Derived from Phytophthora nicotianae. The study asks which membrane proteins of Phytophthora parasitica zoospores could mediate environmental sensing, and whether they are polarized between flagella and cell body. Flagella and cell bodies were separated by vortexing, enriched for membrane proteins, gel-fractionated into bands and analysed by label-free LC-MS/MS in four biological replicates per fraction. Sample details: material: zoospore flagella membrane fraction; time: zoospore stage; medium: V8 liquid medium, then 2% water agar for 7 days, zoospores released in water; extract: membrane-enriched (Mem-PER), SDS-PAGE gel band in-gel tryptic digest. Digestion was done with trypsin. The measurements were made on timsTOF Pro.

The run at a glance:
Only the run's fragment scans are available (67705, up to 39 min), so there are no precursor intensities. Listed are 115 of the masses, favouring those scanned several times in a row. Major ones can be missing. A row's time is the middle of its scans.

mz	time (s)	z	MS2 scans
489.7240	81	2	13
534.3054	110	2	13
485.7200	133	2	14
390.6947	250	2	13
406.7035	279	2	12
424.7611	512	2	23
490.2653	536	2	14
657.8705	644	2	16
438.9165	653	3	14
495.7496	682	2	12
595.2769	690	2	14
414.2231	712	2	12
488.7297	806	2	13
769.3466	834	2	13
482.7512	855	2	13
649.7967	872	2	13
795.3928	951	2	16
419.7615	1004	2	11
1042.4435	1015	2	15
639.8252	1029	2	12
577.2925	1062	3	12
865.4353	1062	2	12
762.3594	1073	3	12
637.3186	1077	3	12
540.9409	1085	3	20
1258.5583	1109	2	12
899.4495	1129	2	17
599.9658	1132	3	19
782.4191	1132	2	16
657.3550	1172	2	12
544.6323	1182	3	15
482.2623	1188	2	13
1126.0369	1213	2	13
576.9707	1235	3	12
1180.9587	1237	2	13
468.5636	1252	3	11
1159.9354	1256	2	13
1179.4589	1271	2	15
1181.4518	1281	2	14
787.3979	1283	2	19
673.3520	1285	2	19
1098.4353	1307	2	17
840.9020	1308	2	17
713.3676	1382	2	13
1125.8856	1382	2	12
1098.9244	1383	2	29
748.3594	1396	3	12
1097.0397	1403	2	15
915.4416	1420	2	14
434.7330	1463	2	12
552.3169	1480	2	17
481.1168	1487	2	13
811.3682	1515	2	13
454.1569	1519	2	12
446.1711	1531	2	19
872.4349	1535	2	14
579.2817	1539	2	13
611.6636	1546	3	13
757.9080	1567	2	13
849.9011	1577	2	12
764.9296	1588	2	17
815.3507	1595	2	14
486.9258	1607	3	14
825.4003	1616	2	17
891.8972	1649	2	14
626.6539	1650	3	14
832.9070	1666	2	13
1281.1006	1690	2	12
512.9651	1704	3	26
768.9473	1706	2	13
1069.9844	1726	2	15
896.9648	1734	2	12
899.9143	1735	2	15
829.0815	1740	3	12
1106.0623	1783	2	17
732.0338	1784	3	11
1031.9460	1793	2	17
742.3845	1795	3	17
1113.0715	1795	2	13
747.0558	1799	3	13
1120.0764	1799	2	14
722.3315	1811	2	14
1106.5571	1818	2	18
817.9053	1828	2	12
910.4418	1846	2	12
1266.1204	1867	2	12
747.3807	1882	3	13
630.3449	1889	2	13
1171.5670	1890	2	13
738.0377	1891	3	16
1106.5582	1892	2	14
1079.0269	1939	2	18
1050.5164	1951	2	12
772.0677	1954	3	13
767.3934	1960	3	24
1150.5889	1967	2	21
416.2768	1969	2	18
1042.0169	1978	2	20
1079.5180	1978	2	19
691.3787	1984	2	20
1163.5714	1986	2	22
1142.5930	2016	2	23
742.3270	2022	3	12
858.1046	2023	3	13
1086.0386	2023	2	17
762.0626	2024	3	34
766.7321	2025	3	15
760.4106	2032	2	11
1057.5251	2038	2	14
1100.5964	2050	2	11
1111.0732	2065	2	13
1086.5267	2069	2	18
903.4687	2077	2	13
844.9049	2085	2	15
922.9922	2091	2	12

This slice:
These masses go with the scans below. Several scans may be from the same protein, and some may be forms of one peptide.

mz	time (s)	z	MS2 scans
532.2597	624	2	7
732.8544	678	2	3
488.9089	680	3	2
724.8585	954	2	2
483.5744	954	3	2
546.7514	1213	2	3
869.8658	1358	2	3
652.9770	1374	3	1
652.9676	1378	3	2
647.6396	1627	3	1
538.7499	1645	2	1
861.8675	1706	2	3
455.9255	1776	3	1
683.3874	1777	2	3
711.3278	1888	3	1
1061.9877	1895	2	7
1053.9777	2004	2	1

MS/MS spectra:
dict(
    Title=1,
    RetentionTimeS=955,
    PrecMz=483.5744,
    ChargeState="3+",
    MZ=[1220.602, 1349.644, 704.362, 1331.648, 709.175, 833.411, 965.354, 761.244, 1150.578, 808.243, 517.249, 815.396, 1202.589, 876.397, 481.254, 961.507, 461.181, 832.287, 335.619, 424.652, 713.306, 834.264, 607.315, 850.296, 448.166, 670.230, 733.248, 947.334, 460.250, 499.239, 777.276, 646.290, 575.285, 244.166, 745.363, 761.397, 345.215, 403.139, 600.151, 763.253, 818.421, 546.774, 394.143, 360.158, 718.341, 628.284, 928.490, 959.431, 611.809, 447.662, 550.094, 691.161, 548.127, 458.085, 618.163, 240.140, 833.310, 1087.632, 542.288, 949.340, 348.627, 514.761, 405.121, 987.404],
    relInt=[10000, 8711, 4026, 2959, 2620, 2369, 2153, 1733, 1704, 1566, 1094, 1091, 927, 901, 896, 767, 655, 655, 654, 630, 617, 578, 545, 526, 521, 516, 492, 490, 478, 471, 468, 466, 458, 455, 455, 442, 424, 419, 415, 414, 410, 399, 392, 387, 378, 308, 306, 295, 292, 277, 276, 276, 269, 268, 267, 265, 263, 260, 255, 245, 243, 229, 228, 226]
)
Fragment matches:
  244.166 y2 +PK
  345.215 y3 +T
  607.315 y5 +FD
  704.362 y6 +P
  833.411 y7 +E
  961.507 y8 +K
  481.254 y8²⁺
  546.774 y9²⁺ +M
  575.285 y10²⁺ +G
  1220.602 y11 +A
  1349.644 y12 +E
  745.363 b7
  815.396 y7-H2O
  1202.589 y11-H2O
  1331.648 y12-H2O
  360.158 int PFD
Match: VEAGMKEPFDTPK [0.99]
Protein: Purple acid phosphatase (L915_07998, W2GX87)

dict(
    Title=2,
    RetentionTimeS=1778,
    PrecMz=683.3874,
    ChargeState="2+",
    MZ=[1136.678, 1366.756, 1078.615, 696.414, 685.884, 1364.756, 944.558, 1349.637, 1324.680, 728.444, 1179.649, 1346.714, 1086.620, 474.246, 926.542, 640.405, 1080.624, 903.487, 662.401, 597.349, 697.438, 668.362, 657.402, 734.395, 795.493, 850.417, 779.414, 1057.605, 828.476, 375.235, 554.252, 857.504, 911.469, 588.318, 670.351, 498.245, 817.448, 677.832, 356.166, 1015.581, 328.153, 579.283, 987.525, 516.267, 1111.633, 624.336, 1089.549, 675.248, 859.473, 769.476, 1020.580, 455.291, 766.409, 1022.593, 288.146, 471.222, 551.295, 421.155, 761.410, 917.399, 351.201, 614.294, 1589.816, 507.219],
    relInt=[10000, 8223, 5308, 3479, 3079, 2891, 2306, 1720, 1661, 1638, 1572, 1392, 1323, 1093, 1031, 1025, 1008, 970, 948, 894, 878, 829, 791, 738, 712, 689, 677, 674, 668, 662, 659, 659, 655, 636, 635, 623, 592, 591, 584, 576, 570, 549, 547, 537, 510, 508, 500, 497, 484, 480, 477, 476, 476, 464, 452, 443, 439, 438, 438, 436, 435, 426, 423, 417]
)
Fragment matches:
  597.349 y5
  696.414 y6 +V
  795.493 y7 +V
  1078.615 y9 +PW
  1179.649 y10 +T
  670.351 b6
Match: SVTPWVVLTAHR [0.90]
Protein: Purple acid phosphatase (L915_07998, W2GX87)

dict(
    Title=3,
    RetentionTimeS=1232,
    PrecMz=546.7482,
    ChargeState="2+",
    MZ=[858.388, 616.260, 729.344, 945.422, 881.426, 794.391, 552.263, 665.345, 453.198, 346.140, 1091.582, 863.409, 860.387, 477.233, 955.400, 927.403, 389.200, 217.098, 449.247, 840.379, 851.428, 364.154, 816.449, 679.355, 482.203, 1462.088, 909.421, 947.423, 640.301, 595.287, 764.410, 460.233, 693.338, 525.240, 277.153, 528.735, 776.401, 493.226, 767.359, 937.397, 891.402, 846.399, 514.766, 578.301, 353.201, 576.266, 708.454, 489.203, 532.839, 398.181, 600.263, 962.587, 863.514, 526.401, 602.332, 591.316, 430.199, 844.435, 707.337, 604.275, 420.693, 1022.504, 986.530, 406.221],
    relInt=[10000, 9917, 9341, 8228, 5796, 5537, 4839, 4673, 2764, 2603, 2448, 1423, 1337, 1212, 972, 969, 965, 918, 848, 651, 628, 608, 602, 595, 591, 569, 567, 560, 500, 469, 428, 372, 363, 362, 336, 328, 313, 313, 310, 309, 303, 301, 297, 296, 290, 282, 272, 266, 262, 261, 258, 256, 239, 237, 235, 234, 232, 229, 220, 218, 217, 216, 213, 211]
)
Fragment matches:
  453.198 y3 +MM(ox)R
  616.260 y4 +Y
  729.344 y5 +L
  858.388 y6 +E
  945.422 y7 +S
  364.154 b3 +FSE
  477.233 b4 +L
  640.301 b5 +Y
  389.200 y3-CH4SO
  552.263 y4-CH4SO
  665.345 y5-CH4SO
  794.391 y6-CH4SO
  840.379 y6-H2O
  420.693 y6-H2O²⁺
  881.426 y7-CH4SO
  927.403 y7-H2O
  217.098 b2-H2O
  346.140 b3-H2O
Match: FSELYMM(ox)R [0.60]; or FSELYM(ox)MR [0.40]
Protein: Purple acid phosphatase (L915_07998, W2GX87)

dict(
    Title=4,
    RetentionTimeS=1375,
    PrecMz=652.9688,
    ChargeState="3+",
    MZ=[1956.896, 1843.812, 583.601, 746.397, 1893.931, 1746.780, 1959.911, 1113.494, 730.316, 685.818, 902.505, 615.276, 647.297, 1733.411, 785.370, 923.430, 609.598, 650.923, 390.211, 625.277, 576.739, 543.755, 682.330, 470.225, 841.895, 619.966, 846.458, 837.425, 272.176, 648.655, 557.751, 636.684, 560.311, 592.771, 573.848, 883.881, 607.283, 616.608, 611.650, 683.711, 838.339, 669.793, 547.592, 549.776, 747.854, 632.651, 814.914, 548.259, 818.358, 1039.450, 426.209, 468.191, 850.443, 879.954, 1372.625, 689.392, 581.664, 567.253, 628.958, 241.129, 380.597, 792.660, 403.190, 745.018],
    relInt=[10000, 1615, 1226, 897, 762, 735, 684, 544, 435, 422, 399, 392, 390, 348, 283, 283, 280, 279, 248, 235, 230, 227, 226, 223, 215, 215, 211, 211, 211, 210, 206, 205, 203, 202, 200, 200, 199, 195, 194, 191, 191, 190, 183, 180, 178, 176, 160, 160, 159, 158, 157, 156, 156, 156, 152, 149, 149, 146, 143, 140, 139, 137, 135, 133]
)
Fragment matches:
  567.253 y4
  730.316 y5 +Y
  1843.812 y15
  615.276 y15³⁺
  549.776 b10²⁺
  647.297 p-NH3³⁺
  1956.896 p
Match: LPYM(ox)VGIGNHEYDYNR [0.90]
Protein: Purple acid phosphatase (L915_07998, W2GX87)

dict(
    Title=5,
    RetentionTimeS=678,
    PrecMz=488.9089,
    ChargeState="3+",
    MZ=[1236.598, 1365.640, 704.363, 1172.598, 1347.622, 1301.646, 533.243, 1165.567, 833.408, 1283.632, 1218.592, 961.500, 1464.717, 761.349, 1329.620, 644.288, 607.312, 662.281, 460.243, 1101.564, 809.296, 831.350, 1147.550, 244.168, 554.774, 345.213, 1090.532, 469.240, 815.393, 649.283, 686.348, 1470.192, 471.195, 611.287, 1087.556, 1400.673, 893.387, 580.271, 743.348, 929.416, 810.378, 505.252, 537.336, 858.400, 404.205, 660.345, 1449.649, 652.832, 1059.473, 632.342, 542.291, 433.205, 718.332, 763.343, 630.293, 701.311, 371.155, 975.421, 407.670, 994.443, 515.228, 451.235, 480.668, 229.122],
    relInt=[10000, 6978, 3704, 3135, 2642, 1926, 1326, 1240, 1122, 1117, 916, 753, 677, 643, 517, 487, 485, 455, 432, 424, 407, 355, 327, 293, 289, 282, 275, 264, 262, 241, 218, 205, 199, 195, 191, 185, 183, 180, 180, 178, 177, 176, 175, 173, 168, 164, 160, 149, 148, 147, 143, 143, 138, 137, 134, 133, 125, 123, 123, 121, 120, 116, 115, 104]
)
Against scan 1, the neutral mass is about 16.00 Da heavier. Recurring here: scan 1's y2, y3, y5, y6, y7 and y8. Shifted by that mass, divided by the ion's charge: that scan's b7 to 761.349, y9²⁺ to 554.774, y11 to 1236.598, y12 to 1365.640.
Fragment matches:
  244.168 y2 +PK
  345.213 y3 +T
  460.243 y4 +D
  607.312 y5 +F
  704.363 y6 +P
  833.408 y7 +E
  961.500 y8 +K
  554.774 y9²⁺ +M(ox)
  1165.567 y10 +G
  1236.598 y11 +A
  1365.640 y12 +E
  229.122 b2 +VE
  761.349 b7
  858.400 b8 +P
  611.287 b11²⁺ +FDT
  686.348 y6-H2O
  815.393 y7-H2O
  1090.532 y9-H2O
  1101.564 y10-CH4SO
  1147.550 y10-H2O
  1172.598 y11-CH4SO
  1218.592 y11-H2O
  1301.646 y12-CH4SO
  1347.622 y12-H2O
  743.348 b7-H2O
  1464.717 p
Match: VEAGM(ox)KEPFDTPK [0.99]
Protein: Purple acid phosphatase (L915_07998, W2GX87)

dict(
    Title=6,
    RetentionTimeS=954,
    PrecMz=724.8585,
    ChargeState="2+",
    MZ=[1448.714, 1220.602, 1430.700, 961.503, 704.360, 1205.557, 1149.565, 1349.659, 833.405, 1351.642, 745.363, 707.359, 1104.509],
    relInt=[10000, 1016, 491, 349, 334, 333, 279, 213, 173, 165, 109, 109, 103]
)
Same neutral mass as scan 1, in a different charge state and at about the same time. Shared peaks include scan 1's b7, y6, y7, y8 and y11.
Fragment matches:
  704.360 y6
  833.405 y7 +E
  961.503 y8 +K
  1149.565 y10 +GM
  1220.602 y11 +A
  745.363 b7
  1104.509 b10 +PFD
  1205.557 b11 +T
  1448.714 p
Match: VEAGMKEPFDTPK [0.99]
Protein: Purple acid phosphatase (L915_07998, W2GX87)

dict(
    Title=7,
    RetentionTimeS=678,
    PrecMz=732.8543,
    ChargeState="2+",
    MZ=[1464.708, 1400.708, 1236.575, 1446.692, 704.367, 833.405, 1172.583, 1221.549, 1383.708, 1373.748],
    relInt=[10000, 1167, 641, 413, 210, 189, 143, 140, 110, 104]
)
Same neutral mass as scan 5, in a different charge state and at about the same time. The peaks in common include that scan's y6, y7 and y11.
Fragment matches:
  704.367 y6
  833.405 y7 +E
  1236.575 y11
  1221.549 b11
  1464.708 p
Match: VEAGM(ox)KEPFDTPK [0.90]
Protein: Purple acid phosphatase (L915_07998, W2GX87)

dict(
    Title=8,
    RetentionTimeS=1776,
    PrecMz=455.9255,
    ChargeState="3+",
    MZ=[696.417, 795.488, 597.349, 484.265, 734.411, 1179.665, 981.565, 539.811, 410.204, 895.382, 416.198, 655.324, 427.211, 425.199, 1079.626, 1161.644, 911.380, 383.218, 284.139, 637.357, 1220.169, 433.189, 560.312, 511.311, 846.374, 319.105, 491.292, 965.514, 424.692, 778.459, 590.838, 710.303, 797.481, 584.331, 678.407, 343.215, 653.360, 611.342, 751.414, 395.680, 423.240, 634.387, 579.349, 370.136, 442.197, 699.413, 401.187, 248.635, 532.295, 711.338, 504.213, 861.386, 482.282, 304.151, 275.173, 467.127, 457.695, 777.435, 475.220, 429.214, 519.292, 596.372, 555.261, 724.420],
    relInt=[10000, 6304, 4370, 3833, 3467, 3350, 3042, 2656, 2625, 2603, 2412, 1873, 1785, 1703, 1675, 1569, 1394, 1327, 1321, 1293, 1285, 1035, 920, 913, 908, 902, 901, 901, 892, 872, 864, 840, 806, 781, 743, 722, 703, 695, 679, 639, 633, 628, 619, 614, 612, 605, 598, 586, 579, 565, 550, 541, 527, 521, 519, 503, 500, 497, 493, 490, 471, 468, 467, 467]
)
The same neutral mass as scan 2, at another charge and at about the same time. Recurring here: scan 2's y5, y6, y7 and y10.
Fragment matches:
  383.218 y3 +AHR
  484.265 y4 +T
  597.349 y5 +L
  696.417 y6 +V
  795.488 y7 +V
  981.565 y8 +W
  491.292 y8²⁺
  539.811 y9²⁺ +P
  1179.665 y10 +T
  678.407 y6-H2O
  778.459 y7-NH3
  482.282 y8-H2O²⁺
  1161.644 y10-H2O
  751.414 b7-H2O
  284.139 int PW
  423.240 int LTAH
Match: SVTPWVVLTAHR [0.99]
Protein: Purple acid phosphatase (L915_07998, W2GX87)

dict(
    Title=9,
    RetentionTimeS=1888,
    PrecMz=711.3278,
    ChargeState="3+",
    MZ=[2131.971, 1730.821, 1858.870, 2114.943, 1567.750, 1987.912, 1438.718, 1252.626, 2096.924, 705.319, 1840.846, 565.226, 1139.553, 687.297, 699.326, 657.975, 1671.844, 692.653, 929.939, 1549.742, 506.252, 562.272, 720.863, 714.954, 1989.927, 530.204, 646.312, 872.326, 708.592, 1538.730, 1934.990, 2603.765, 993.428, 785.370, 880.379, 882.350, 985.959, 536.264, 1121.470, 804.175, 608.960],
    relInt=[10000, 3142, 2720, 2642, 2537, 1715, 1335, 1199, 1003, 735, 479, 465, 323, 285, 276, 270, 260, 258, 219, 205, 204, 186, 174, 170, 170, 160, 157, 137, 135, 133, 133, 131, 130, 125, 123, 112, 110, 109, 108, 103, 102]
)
Fragment matches:
  646.312 y5
  506.252 y8²⁺ +HDL
  1139.553 y9 +Q
  1252.626 y10 +L
  1438.718 y11 +W
  1567.750 y12 +E
  1730.821 y13 +Y
  1858.870 y14 +Q
  929.939 y14²⁺
  1987.912 y15 +E
  565.226 b5
  993.428 b8 +EWL
  1121.470 b9 +Q
  687.297 b11²⁺ +HD
  1549.742 y12-H2O
  1840.846 y14-H2O
  985.959 y15-NH3²⁺
  705.319 p-H2O³⁺
  2131.971 p
Match: GSEQYEWLQHDLEQVDR [0.99]
Protein: Purple acid phosphatase (L915_07998, W2GX87)

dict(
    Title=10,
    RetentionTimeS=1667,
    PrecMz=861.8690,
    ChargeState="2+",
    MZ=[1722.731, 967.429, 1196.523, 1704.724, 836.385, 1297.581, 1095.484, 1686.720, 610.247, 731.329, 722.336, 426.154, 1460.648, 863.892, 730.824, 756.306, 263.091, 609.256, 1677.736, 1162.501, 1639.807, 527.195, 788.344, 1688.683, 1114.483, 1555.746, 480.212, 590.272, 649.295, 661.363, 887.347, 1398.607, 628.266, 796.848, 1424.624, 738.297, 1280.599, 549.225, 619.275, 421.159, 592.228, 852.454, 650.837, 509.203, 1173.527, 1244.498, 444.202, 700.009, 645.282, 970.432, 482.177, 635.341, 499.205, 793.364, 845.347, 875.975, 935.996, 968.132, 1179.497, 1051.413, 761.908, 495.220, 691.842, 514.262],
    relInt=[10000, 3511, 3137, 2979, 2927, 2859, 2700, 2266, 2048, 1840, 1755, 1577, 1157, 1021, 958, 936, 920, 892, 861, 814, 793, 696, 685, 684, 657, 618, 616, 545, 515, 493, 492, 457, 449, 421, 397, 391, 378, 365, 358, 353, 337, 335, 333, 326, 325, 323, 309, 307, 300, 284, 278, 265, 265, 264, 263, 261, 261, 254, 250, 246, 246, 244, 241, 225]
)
Fragment matches:
  480.212 y4
  609.256 y5 +E
  722.336 y6 +I
  836.385 y7 +N
  967.429 y8 +M
  1095.484 y9 +Q
  1196.523 y10 +T
  1297.581 y11 +T
  649.295 y11²⁺
  1460.648 y12 +Y
  730.824 y12²⁺
  263.091 b2 +MM
  426.154 b3 +Y
  527.195 b4 +T
  756.306 b6 +TQ
  887.347 b7 +M
  1114.483 b9 +NI
  592.228 y5-NH3
  1179.497 y10-NH3
  610.247 b5-H2O
  738.297 b6-H2O
  499.205 a4
  1722.731 p
Match: MMYTTQMNIESDMK [0.99]
Protein: Purple acid phosphatase (L915_07998, W2GX87)

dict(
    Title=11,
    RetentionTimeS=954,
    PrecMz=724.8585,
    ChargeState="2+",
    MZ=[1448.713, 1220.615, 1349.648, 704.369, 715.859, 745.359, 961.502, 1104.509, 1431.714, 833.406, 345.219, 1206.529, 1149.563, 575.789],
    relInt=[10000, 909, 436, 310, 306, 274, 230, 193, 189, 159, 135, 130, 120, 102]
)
The same precursor as scan 6 and at about the same time. The peaks in common include that scan's b7, b10, y6, y7, y8, y10 and y11.
Fragment matches:
  345.219 y3 +TPK
  704.369 y6 +PFD
  833.406 y7 +E
  961.502 y8 +K
  1149.563 y10 +GM
  1220.615 y11 +A
  1349.648 y12 +E
  745.359 b7
  1104.509 b10 +PFD
  715.859 p-H2O²⁺
  1448.713 p
Match: VEAGMKEPFDTPK [0.99]
Protein: Purple acid phosphatase (L915_07998, W2GX87)

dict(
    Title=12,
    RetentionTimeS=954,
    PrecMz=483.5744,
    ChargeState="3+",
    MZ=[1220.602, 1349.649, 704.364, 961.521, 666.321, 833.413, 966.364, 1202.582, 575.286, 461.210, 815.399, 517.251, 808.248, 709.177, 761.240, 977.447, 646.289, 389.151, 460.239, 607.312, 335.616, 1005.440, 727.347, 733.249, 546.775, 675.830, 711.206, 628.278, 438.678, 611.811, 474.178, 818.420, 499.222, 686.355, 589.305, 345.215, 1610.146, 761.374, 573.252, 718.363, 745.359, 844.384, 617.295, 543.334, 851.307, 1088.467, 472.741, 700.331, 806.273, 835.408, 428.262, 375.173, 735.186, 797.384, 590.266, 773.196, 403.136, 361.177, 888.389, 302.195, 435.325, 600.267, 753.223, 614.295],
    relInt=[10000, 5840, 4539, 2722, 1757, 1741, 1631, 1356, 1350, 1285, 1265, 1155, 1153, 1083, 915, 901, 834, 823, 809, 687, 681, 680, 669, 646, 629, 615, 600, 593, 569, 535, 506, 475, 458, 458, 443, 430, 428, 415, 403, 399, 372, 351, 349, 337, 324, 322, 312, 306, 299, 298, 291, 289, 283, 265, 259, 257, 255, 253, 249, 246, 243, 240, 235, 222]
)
Same precursor as scan 1 and at about the same time. Shared peaks include that scan's y3, y5, y6, y7, y9²⁺, y10²⁺, y11 and y12.
Fragment matches:
  345.215 y3 +TPK
  460.239 y4 +D
  607.312 y5 +F
  704.364 y6 +P
  833.413 y7 +E
  546.775 y9²⁺ +MK
  575.286 y10²⁺ +G
  1220.602 y11 +A
  1349.649 y12 +E
  745.359 b7
  589.305 y5-H2O
  686.355 y6-H2O
  815.399 y7-H2O
  472.741 y8-NH3²⁺
  1202.582 y11-H2O
  666.321 y12-H2O²⁺
  727.347 b7-H2O
  389.151 int EAGM
Match: VEAGMKEPFDTPK [0.99]
Protein: Purple acid phosphatase (L915_07998, W2GX87)

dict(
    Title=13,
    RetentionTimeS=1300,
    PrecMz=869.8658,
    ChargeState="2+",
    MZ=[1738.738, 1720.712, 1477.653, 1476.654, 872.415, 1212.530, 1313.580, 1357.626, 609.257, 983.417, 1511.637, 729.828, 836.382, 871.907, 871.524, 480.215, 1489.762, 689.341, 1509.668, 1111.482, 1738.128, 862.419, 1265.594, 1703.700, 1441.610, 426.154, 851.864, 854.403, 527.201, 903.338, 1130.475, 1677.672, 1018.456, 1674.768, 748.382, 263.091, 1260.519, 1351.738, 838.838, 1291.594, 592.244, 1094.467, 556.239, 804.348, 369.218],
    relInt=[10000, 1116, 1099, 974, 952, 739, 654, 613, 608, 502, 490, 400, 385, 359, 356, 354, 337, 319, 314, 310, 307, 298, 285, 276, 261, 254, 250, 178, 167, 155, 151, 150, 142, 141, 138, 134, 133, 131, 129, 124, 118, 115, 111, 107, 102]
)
Against scan 10, this peptide measures about 15.99 Da heavier. The peaks in common include that scan's b2, b3, b4, y4, y5 and y7. Moved by the same mass: that scan's b7 to 903.338, b9 to 1130.475, y8 to 983.417, y9 to 1111.482, y10 to 1212.530.
Fragment matches:
  480.215 y4
  609.257 y5 +E
  836.382 y7 +NI
  983.417 y8 +M(ox)
  1111.482 y9 +Q
  556.239 y9²⁺
  1212.530 y10 +T
  1313.580 y11 +T
  1476.654 y12 +Y
  804.348 y13²⁺ +M
  263.091 b2 +MM
  426.154 b3 +Y
  527.201 b4 +T
  903.338 b7 +TQM(ox)
  1130.475 b9 +NI
  1094.467 y9-NH3
  729.828 y12-H2O²⁺
  1477.653 y12+i
Match: MMYTTQM(ox)NIESDMK [0.99]
Protein: Purple acid phosphatase (L915_07998, W2GX87)

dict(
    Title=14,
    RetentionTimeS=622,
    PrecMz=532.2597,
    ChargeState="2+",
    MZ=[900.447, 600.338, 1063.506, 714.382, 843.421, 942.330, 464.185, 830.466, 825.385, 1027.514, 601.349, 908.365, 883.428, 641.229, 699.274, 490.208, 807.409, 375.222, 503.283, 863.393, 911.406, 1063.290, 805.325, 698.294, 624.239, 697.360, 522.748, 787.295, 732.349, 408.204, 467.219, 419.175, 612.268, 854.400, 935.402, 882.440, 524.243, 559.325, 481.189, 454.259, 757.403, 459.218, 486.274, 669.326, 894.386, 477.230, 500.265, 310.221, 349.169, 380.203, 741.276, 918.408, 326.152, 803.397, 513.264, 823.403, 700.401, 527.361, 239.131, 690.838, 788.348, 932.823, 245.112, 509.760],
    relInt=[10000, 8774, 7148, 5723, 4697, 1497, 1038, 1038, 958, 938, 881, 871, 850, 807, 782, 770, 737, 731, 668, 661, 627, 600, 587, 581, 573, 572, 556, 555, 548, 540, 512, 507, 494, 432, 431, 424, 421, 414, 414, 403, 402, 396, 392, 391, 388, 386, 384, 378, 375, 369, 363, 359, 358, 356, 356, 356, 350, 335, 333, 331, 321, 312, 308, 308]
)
Fragment matches:
  375.222 y3 +DLK
  503.283 y4 +Q
  600.338 y5 +P
  714.382 y6 +N
  843.421 y7 +E
  900.447 y8 +G
  464.185 b4
  697.360 y6-NH3
  882.440 y8-H2O
  883.428 y8-NH3
  787.295 b7-NH3
  1063.506 p
Match: YGENPQDLK [0.99]
Protein: Purple acid phosphatase (L915_07998, W2GX87)

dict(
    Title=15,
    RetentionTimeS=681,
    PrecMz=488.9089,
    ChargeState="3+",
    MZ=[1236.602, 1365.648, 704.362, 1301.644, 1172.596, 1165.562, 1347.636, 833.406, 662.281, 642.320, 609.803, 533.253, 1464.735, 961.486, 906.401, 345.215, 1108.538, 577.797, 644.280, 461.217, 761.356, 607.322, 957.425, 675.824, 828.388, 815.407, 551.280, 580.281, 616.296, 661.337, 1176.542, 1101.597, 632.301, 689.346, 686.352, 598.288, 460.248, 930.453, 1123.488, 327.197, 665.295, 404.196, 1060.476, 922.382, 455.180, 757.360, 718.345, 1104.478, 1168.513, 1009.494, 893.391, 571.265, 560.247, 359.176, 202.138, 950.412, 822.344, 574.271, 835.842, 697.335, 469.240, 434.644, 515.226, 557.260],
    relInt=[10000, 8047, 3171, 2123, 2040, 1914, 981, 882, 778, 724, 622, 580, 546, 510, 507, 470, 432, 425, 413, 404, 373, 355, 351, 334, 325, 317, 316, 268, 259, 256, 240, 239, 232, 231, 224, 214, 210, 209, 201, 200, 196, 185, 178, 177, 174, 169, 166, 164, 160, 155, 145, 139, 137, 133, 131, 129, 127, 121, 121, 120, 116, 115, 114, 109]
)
Same precursor as scan 5 and at about the same time. The peaks in common include that scan's y4, y5, y6, y7, y8, y10, y11 and y12.
Fragment matches:
  345.215 y3 +TPK
  460.248 y4 +D
  607.322 y5 +F
  704.362 y6 +P
  833.406 y7 +E
  961.486 y8 +K
  1108.538 y9 +M(ox)
  1165.562 y10 +G
  1236.602 y11 +A
  1365.648 y12 +E
  632.301 b6
  761.356 b7 +E
  327.197 y3-H2O
  686.352 y6-H2O
  815.407 y7-H2O
  574.271 y10-H2O²⁺
  1172.596 y11-CH4SO
  609.803 y11-H2O²⁺
  1301.644 y12-CH4SO
  1347.636 y12-H2O
  404.196 int AGM(ox)K
Match: VEAGM(ox)KEPFDTPK [0.99]
Protein: Purple acid phosphatase (L915_07998, W2GX87)

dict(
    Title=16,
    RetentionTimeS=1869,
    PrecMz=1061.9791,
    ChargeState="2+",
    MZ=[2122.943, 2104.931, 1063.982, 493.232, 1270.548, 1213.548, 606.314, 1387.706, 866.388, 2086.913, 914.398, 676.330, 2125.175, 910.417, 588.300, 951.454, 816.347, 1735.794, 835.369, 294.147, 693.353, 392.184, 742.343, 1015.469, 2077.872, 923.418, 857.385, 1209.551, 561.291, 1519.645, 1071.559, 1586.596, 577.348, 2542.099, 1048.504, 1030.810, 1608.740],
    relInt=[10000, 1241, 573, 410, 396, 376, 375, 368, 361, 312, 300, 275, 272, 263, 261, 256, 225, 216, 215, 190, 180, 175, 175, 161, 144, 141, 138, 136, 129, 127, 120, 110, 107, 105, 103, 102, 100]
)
Fragment matches:
  294.147 y2 +M(ox)K
  742.343 y6
  857.385 y7 +D
  914.398 y8 +G
  1213.548 y11 +PTT
  1270.548 y12 +G
  866.388 y16²⁺
  392.184 b3 +DYL
  493.232 b4 +T
  606.314 b5 +L
  693.353 b6 +S
  910.417 b8 +C(cam)G
  1209.551 b11 +PTT
  951.454 y9-CH4SO
  588.300 b5-H2O
  835.369 b7-H2O
  2122.943 p
Match: DYLTLSC(cam)GPTTGDGDYLM(ox)K [0.99]
Protein: Purple acid phosphatase (L915_07998, W2GX87)

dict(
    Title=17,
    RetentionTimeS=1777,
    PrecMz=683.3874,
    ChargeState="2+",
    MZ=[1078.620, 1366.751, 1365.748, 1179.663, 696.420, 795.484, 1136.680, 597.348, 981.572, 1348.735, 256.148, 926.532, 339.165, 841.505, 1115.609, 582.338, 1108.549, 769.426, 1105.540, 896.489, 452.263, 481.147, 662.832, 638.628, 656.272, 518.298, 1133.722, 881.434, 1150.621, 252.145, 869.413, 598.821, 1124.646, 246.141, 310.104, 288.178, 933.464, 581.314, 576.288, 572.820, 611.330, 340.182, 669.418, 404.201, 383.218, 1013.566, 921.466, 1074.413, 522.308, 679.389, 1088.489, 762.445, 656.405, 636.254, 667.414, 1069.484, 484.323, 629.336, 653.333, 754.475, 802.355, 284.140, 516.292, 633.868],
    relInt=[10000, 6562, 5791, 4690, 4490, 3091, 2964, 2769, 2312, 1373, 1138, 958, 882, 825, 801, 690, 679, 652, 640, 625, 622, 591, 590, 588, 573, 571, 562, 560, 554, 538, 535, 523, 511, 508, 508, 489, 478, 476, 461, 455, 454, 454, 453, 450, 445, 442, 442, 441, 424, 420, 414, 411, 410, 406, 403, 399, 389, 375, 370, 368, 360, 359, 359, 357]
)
The same precursor as scan 2 and at about the same time. Recurring here: scan 2's y5, y6, y7, y9 and y10.
Fragment matches:
  383.218 y3 +AHR
  597.348 y5 +LT
  696.420 y6 +V
  795.484 y7 +V
  981.572 y8 +W
  1078.620 y9 +P
  1179.663 y10 +T
  769.426 b7
  679.389 y6-NH3
Match: SVTPWVVLTAHR [0.99]
Protein: Purple acid phosphatase (L915_07998, W2GX87)

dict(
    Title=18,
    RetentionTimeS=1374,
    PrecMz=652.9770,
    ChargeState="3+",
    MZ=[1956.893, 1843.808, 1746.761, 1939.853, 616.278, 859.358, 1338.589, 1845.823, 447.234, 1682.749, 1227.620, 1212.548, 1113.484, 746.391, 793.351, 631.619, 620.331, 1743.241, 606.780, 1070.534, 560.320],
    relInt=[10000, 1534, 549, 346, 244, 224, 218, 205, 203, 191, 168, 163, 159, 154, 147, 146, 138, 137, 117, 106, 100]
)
Fragment matches:
  859.358 y6
  1746.761 y14
  1843.808 y15 +P
  1682.749 y14-CH4SO
  1956.893 p
Match: LPYM(ox)VGIGNHEYDYNR [0.60]; or something else [0.40]
Protein: Purple acid phosphatase (L915_07998, W2GX87), if the peptide is right

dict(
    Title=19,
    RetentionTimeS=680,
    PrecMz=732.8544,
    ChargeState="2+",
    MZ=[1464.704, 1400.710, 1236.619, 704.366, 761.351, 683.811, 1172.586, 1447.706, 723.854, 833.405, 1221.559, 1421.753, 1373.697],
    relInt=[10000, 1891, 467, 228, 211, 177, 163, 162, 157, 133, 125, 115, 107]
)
Same precursor as scan 7 and at about the same time. The peaks in common include that scan's b11, y6 and y7.
Fragment matches:
  704.366 y6
  833.405 y7 +E
  761.351 b7
  1221.559 b11
  723.854 p-H2O²⁺
  1464.704 p
Match: VEAGM(ox)KEPFDTPK [0.90]
Protein: Purple acid phosphatase (L915_07998, W2GX87)

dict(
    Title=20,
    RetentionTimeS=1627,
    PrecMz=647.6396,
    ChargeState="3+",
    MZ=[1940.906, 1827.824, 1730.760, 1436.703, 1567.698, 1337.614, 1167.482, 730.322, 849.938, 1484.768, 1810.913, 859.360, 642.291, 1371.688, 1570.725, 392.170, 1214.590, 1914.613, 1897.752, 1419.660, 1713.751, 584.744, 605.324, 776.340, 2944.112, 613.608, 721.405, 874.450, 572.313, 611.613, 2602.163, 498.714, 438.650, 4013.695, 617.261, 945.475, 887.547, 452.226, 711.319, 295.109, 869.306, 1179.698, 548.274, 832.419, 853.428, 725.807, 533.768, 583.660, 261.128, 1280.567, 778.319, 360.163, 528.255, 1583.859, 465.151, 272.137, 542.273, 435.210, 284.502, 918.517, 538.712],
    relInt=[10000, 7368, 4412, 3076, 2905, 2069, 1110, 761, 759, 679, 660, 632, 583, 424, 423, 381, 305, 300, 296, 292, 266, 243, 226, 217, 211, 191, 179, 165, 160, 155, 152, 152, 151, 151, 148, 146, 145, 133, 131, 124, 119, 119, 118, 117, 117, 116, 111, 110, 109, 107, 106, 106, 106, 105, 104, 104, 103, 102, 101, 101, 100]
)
Fragment matches:
  452.226 y3 +YNR
  730.322 y5 +YD
  859.360 y6 +E
  498.714 y7²⁺ +H
  1167.482 y9 +GN
  1280.567 y10 +I
  1567.698 y13 +MVG
  1730.760 y14 +Y
  1827.824 y15 +P
  272.137 y2-NH3
  1940.906 p
  295.109 int YM
Match: LPYMVGIGNHEYDYNR [0.99]
Protein: Purple acid phosphatase (L915_07998, W2GX87)

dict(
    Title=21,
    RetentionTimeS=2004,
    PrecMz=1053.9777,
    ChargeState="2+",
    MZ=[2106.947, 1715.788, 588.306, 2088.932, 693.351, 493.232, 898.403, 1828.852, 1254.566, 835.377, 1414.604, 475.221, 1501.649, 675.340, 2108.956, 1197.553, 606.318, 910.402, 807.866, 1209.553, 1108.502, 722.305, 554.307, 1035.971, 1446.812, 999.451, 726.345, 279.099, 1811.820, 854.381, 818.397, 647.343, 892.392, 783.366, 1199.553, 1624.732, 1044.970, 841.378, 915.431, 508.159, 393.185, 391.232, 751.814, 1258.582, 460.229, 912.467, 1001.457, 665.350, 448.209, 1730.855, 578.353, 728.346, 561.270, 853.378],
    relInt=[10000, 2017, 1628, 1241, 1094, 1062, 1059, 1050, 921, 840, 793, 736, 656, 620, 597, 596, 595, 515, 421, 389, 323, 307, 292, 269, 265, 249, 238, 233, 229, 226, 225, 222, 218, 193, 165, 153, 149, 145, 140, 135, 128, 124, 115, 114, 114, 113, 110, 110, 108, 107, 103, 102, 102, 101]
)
Compared with scan 16, this peptide measures about 16.00 Da lighter. Shared peaks include scan 16's b4, b5, b6, b8 and b11. Moved by the same mass: scan 16's y6 to 726.345, y7 to 841.378, y8 to 898.403, y11 to 1197.553, y12 to 1254.566.
Fragment matches:
  554.307 y4
  726.345 y6 +GD
  841.378 y7 +D
  898.403 y8 +G
  999.451 y9 +T
  1197.553 y11 +PT
  1254.566 y12 +G
  1414.604 y13 +C(cam)
  1501.649 y14 +S
  807.866 y15²⁺ +L
  1715.788 y16 +T
  1828.852 y17 +L
  279.099 b2 +DY
  493.232 b4 +LT
  606.318 b5 +L
  693.351 b6 +S
  853.378 b7 +C(cam)
  910.402 b8 +G
  1108.502 b10 +PT
  1209.553 b11 +T
  1811.820 y17-NH3
  475.221 b4-H2O
  588.306 b5-H2O
  675.340 b6-H2O
  835.377 b7-H2O
  892.392 b8-H2O
  665.350 a6
  1044.970 p-H2O²⁺
  2106.947 p
Match: DYLTLSC(cam)GPTTGDGDYLMK [0.99]
Protein: Purple acid phosphatase (L915_07998, W2GX87)

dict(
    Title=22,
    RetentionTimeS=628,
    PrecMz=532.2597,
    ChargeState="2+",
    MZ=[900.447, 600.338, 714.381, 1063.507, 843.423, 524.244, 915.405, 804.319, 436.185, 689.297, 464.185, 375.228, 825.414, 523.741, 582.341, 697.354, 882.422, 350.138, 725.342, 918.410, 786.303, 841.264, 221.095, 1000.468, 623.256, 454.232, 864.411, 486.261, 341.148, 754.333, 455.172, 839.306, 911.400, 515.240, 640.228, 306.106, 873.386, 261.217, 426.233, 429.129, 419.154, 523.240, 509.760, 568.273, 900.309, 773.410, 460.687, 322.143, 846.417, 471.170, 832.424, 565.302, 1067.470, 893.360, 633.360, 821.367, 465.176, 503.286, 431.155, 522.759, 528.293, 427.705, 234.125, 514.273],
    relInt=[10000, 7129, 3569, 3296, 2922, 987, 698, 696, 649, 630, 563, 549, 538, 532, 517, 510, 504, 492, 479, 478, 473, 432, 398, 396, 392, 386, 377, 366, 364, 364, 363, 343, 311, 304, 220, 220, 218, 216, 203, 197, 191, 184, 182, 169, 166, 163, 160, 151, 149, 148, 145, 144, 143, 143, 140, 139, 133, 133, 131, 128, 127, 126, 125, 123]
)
The same precursor as scan 14 and at about the same time. Recurring here: that scan's b4, y3, y4, y5, y6, y7 and y8.
Fragment matches:
  375.228 y3 +DLK
  503.286 y4 +Q
  600.338 y5 +P
  714.381 y6 +N
  843.423 y7 +E
  900.447 y8 +G
  221.095 b2 +YG
  350.138 b3 +E
  464.185 b4 +N
  689.297 b6 +PQ
  804.319 b7 +D
  486.261 y4-NH3
  697.354 y6-NH3
  825.414 y7-H2O
  882.422 y8-H2O
  786.303 b7-H2O
  322.143 a3
  436.185 a4
  523.741 p-NH3²⁺
  1063.507 p
  341.148 int ENP
  454.232 int PQDL
Match: YGENPQDLK [0.99]
Protein: Purple acid phosphatase (L915_07998, W2GX87)

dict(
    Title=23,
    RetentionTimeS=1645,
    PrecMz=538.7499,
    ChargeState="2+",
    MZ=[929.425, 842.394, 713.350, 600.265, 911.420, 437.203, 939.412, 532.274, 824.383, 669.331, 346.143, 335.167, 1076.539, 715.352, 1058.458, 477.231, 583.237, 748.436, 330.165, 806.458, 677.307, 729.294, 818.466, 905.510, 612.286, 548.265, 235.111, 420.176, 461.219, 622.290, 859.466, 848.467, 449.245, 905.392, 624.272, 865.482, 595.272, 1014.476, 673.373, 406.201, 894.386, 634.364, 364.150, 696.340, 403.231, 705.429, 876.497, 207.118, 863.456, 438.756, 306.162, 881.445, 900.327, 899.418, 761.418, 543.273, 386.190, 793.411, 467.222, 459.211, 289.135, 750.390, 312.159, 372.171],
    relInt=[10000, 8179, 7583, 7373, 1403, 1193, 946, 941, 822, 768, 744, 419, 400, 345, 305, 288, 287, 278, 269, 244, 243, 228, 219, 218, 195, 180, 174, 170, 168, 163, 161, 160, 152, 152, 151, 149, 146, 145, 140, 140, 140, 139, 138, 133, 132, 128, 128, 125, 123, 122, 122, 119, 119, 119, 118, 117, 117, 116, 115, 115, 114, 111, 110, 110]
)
Fragment matches:
  306.162 y2 +MR
  437.203 y3 +M
  600.265 y4 +Y
  713.350 y5 +L
  842.394 y6 +E
  929.425 y7 +S
  235.111 b2 +FS
  364.150 b3 +E
  477.231 b4 +L
  289.135 y2-NH3
  420.176 y3-NH3
  583.237 y4-NH3
  824.383 y6-H2O
  911.420 y7-H2O
  346.143 b3-H2O
  622.290 b5-H2O
  312.159 int SEL-H2O
  330.165 int SEL
  406.201 int ELY
Match: FSELYMMR [0.99]
Protein: Purple acid phosphatase (L915_07998, W2GX87)

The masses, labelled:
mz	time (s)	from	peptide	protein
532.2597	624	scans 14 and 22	YGENPQDLK	Purple acid phosphatase (W2GX87)
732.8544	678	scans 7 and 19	VEAGM(ox)KEPFDTPK	Purple acid phosphatase (W2GX87)
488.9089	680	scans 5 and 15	VEAGM(ox)KEPFDTPK	Purple acid phosphatase (W2GX87)
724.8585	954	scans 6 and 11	VEAGMKEPFDTPK	Purple acid phosphatase (W2GX87)
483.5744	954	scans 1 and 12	VEAGMKEPFDTPK	Purple acid phosphatase (W2GX87)
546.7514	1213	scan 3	FSELYMM(ox)R (site uncertain)	Purple acid phosphatase (W2GX87)
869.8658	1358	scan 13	MMYTTQM(ox)NIESDMK	Purple acid phosphatase (W2GX87)
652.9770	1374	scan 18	LPYM(ox)VGIGNHEYDYNR (uncertain)	Purple acid phosphatase (W2GX87), if the peptide is right
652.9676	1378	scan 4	LPYM(ox)VGIGNHEYDYNR	Purple acid phosphatase (W2GX87)
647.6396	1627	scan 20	LPYMVGIGNHEYDYNR	Purple acid phosphatase (W2GX87)
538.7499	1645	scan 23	FSELYMMR	Purple acid phosphatase (W2GX87)
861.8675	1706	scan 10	MMYTTQMNIESDMK	Purple acid phosphatase (W2GX87)
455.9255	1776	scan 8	SVTPWVVLTAHR	Purple acid phosphatase (W2GX87)
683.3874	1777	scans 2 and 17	SVTPWVVLTAHR	Purple acid phosphatase (W2GX87)
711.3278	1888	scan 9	GSEQYEWLQHDLEQVDR	Purple acid phosphatase (W2GX87)
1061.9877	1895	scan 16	DYLTLSC(cam)GPTTGDGDYLM(ox)K	Purple acid phosphatase (W2GX87)
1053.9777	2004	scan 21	DYLTLSC(cam)GPTTGDGDYLMK	Purple acid phosphatase (W2GX87)

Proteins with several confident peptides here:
- Scans 1, 2, 3, 4, 5, 6, 7, 8, 9, 10, 11, 12, 13, 14, 15, 16, 17, 19, 20, 21, 22 and 23: 8 peptides of Purple acid phosphatase (L915_07998, W2GX87). These scans cover residues 100-118, 133-140, 163-175, 204-212, 354-369 and 442-484 of its 598 residues. Scan 18 may belong here too.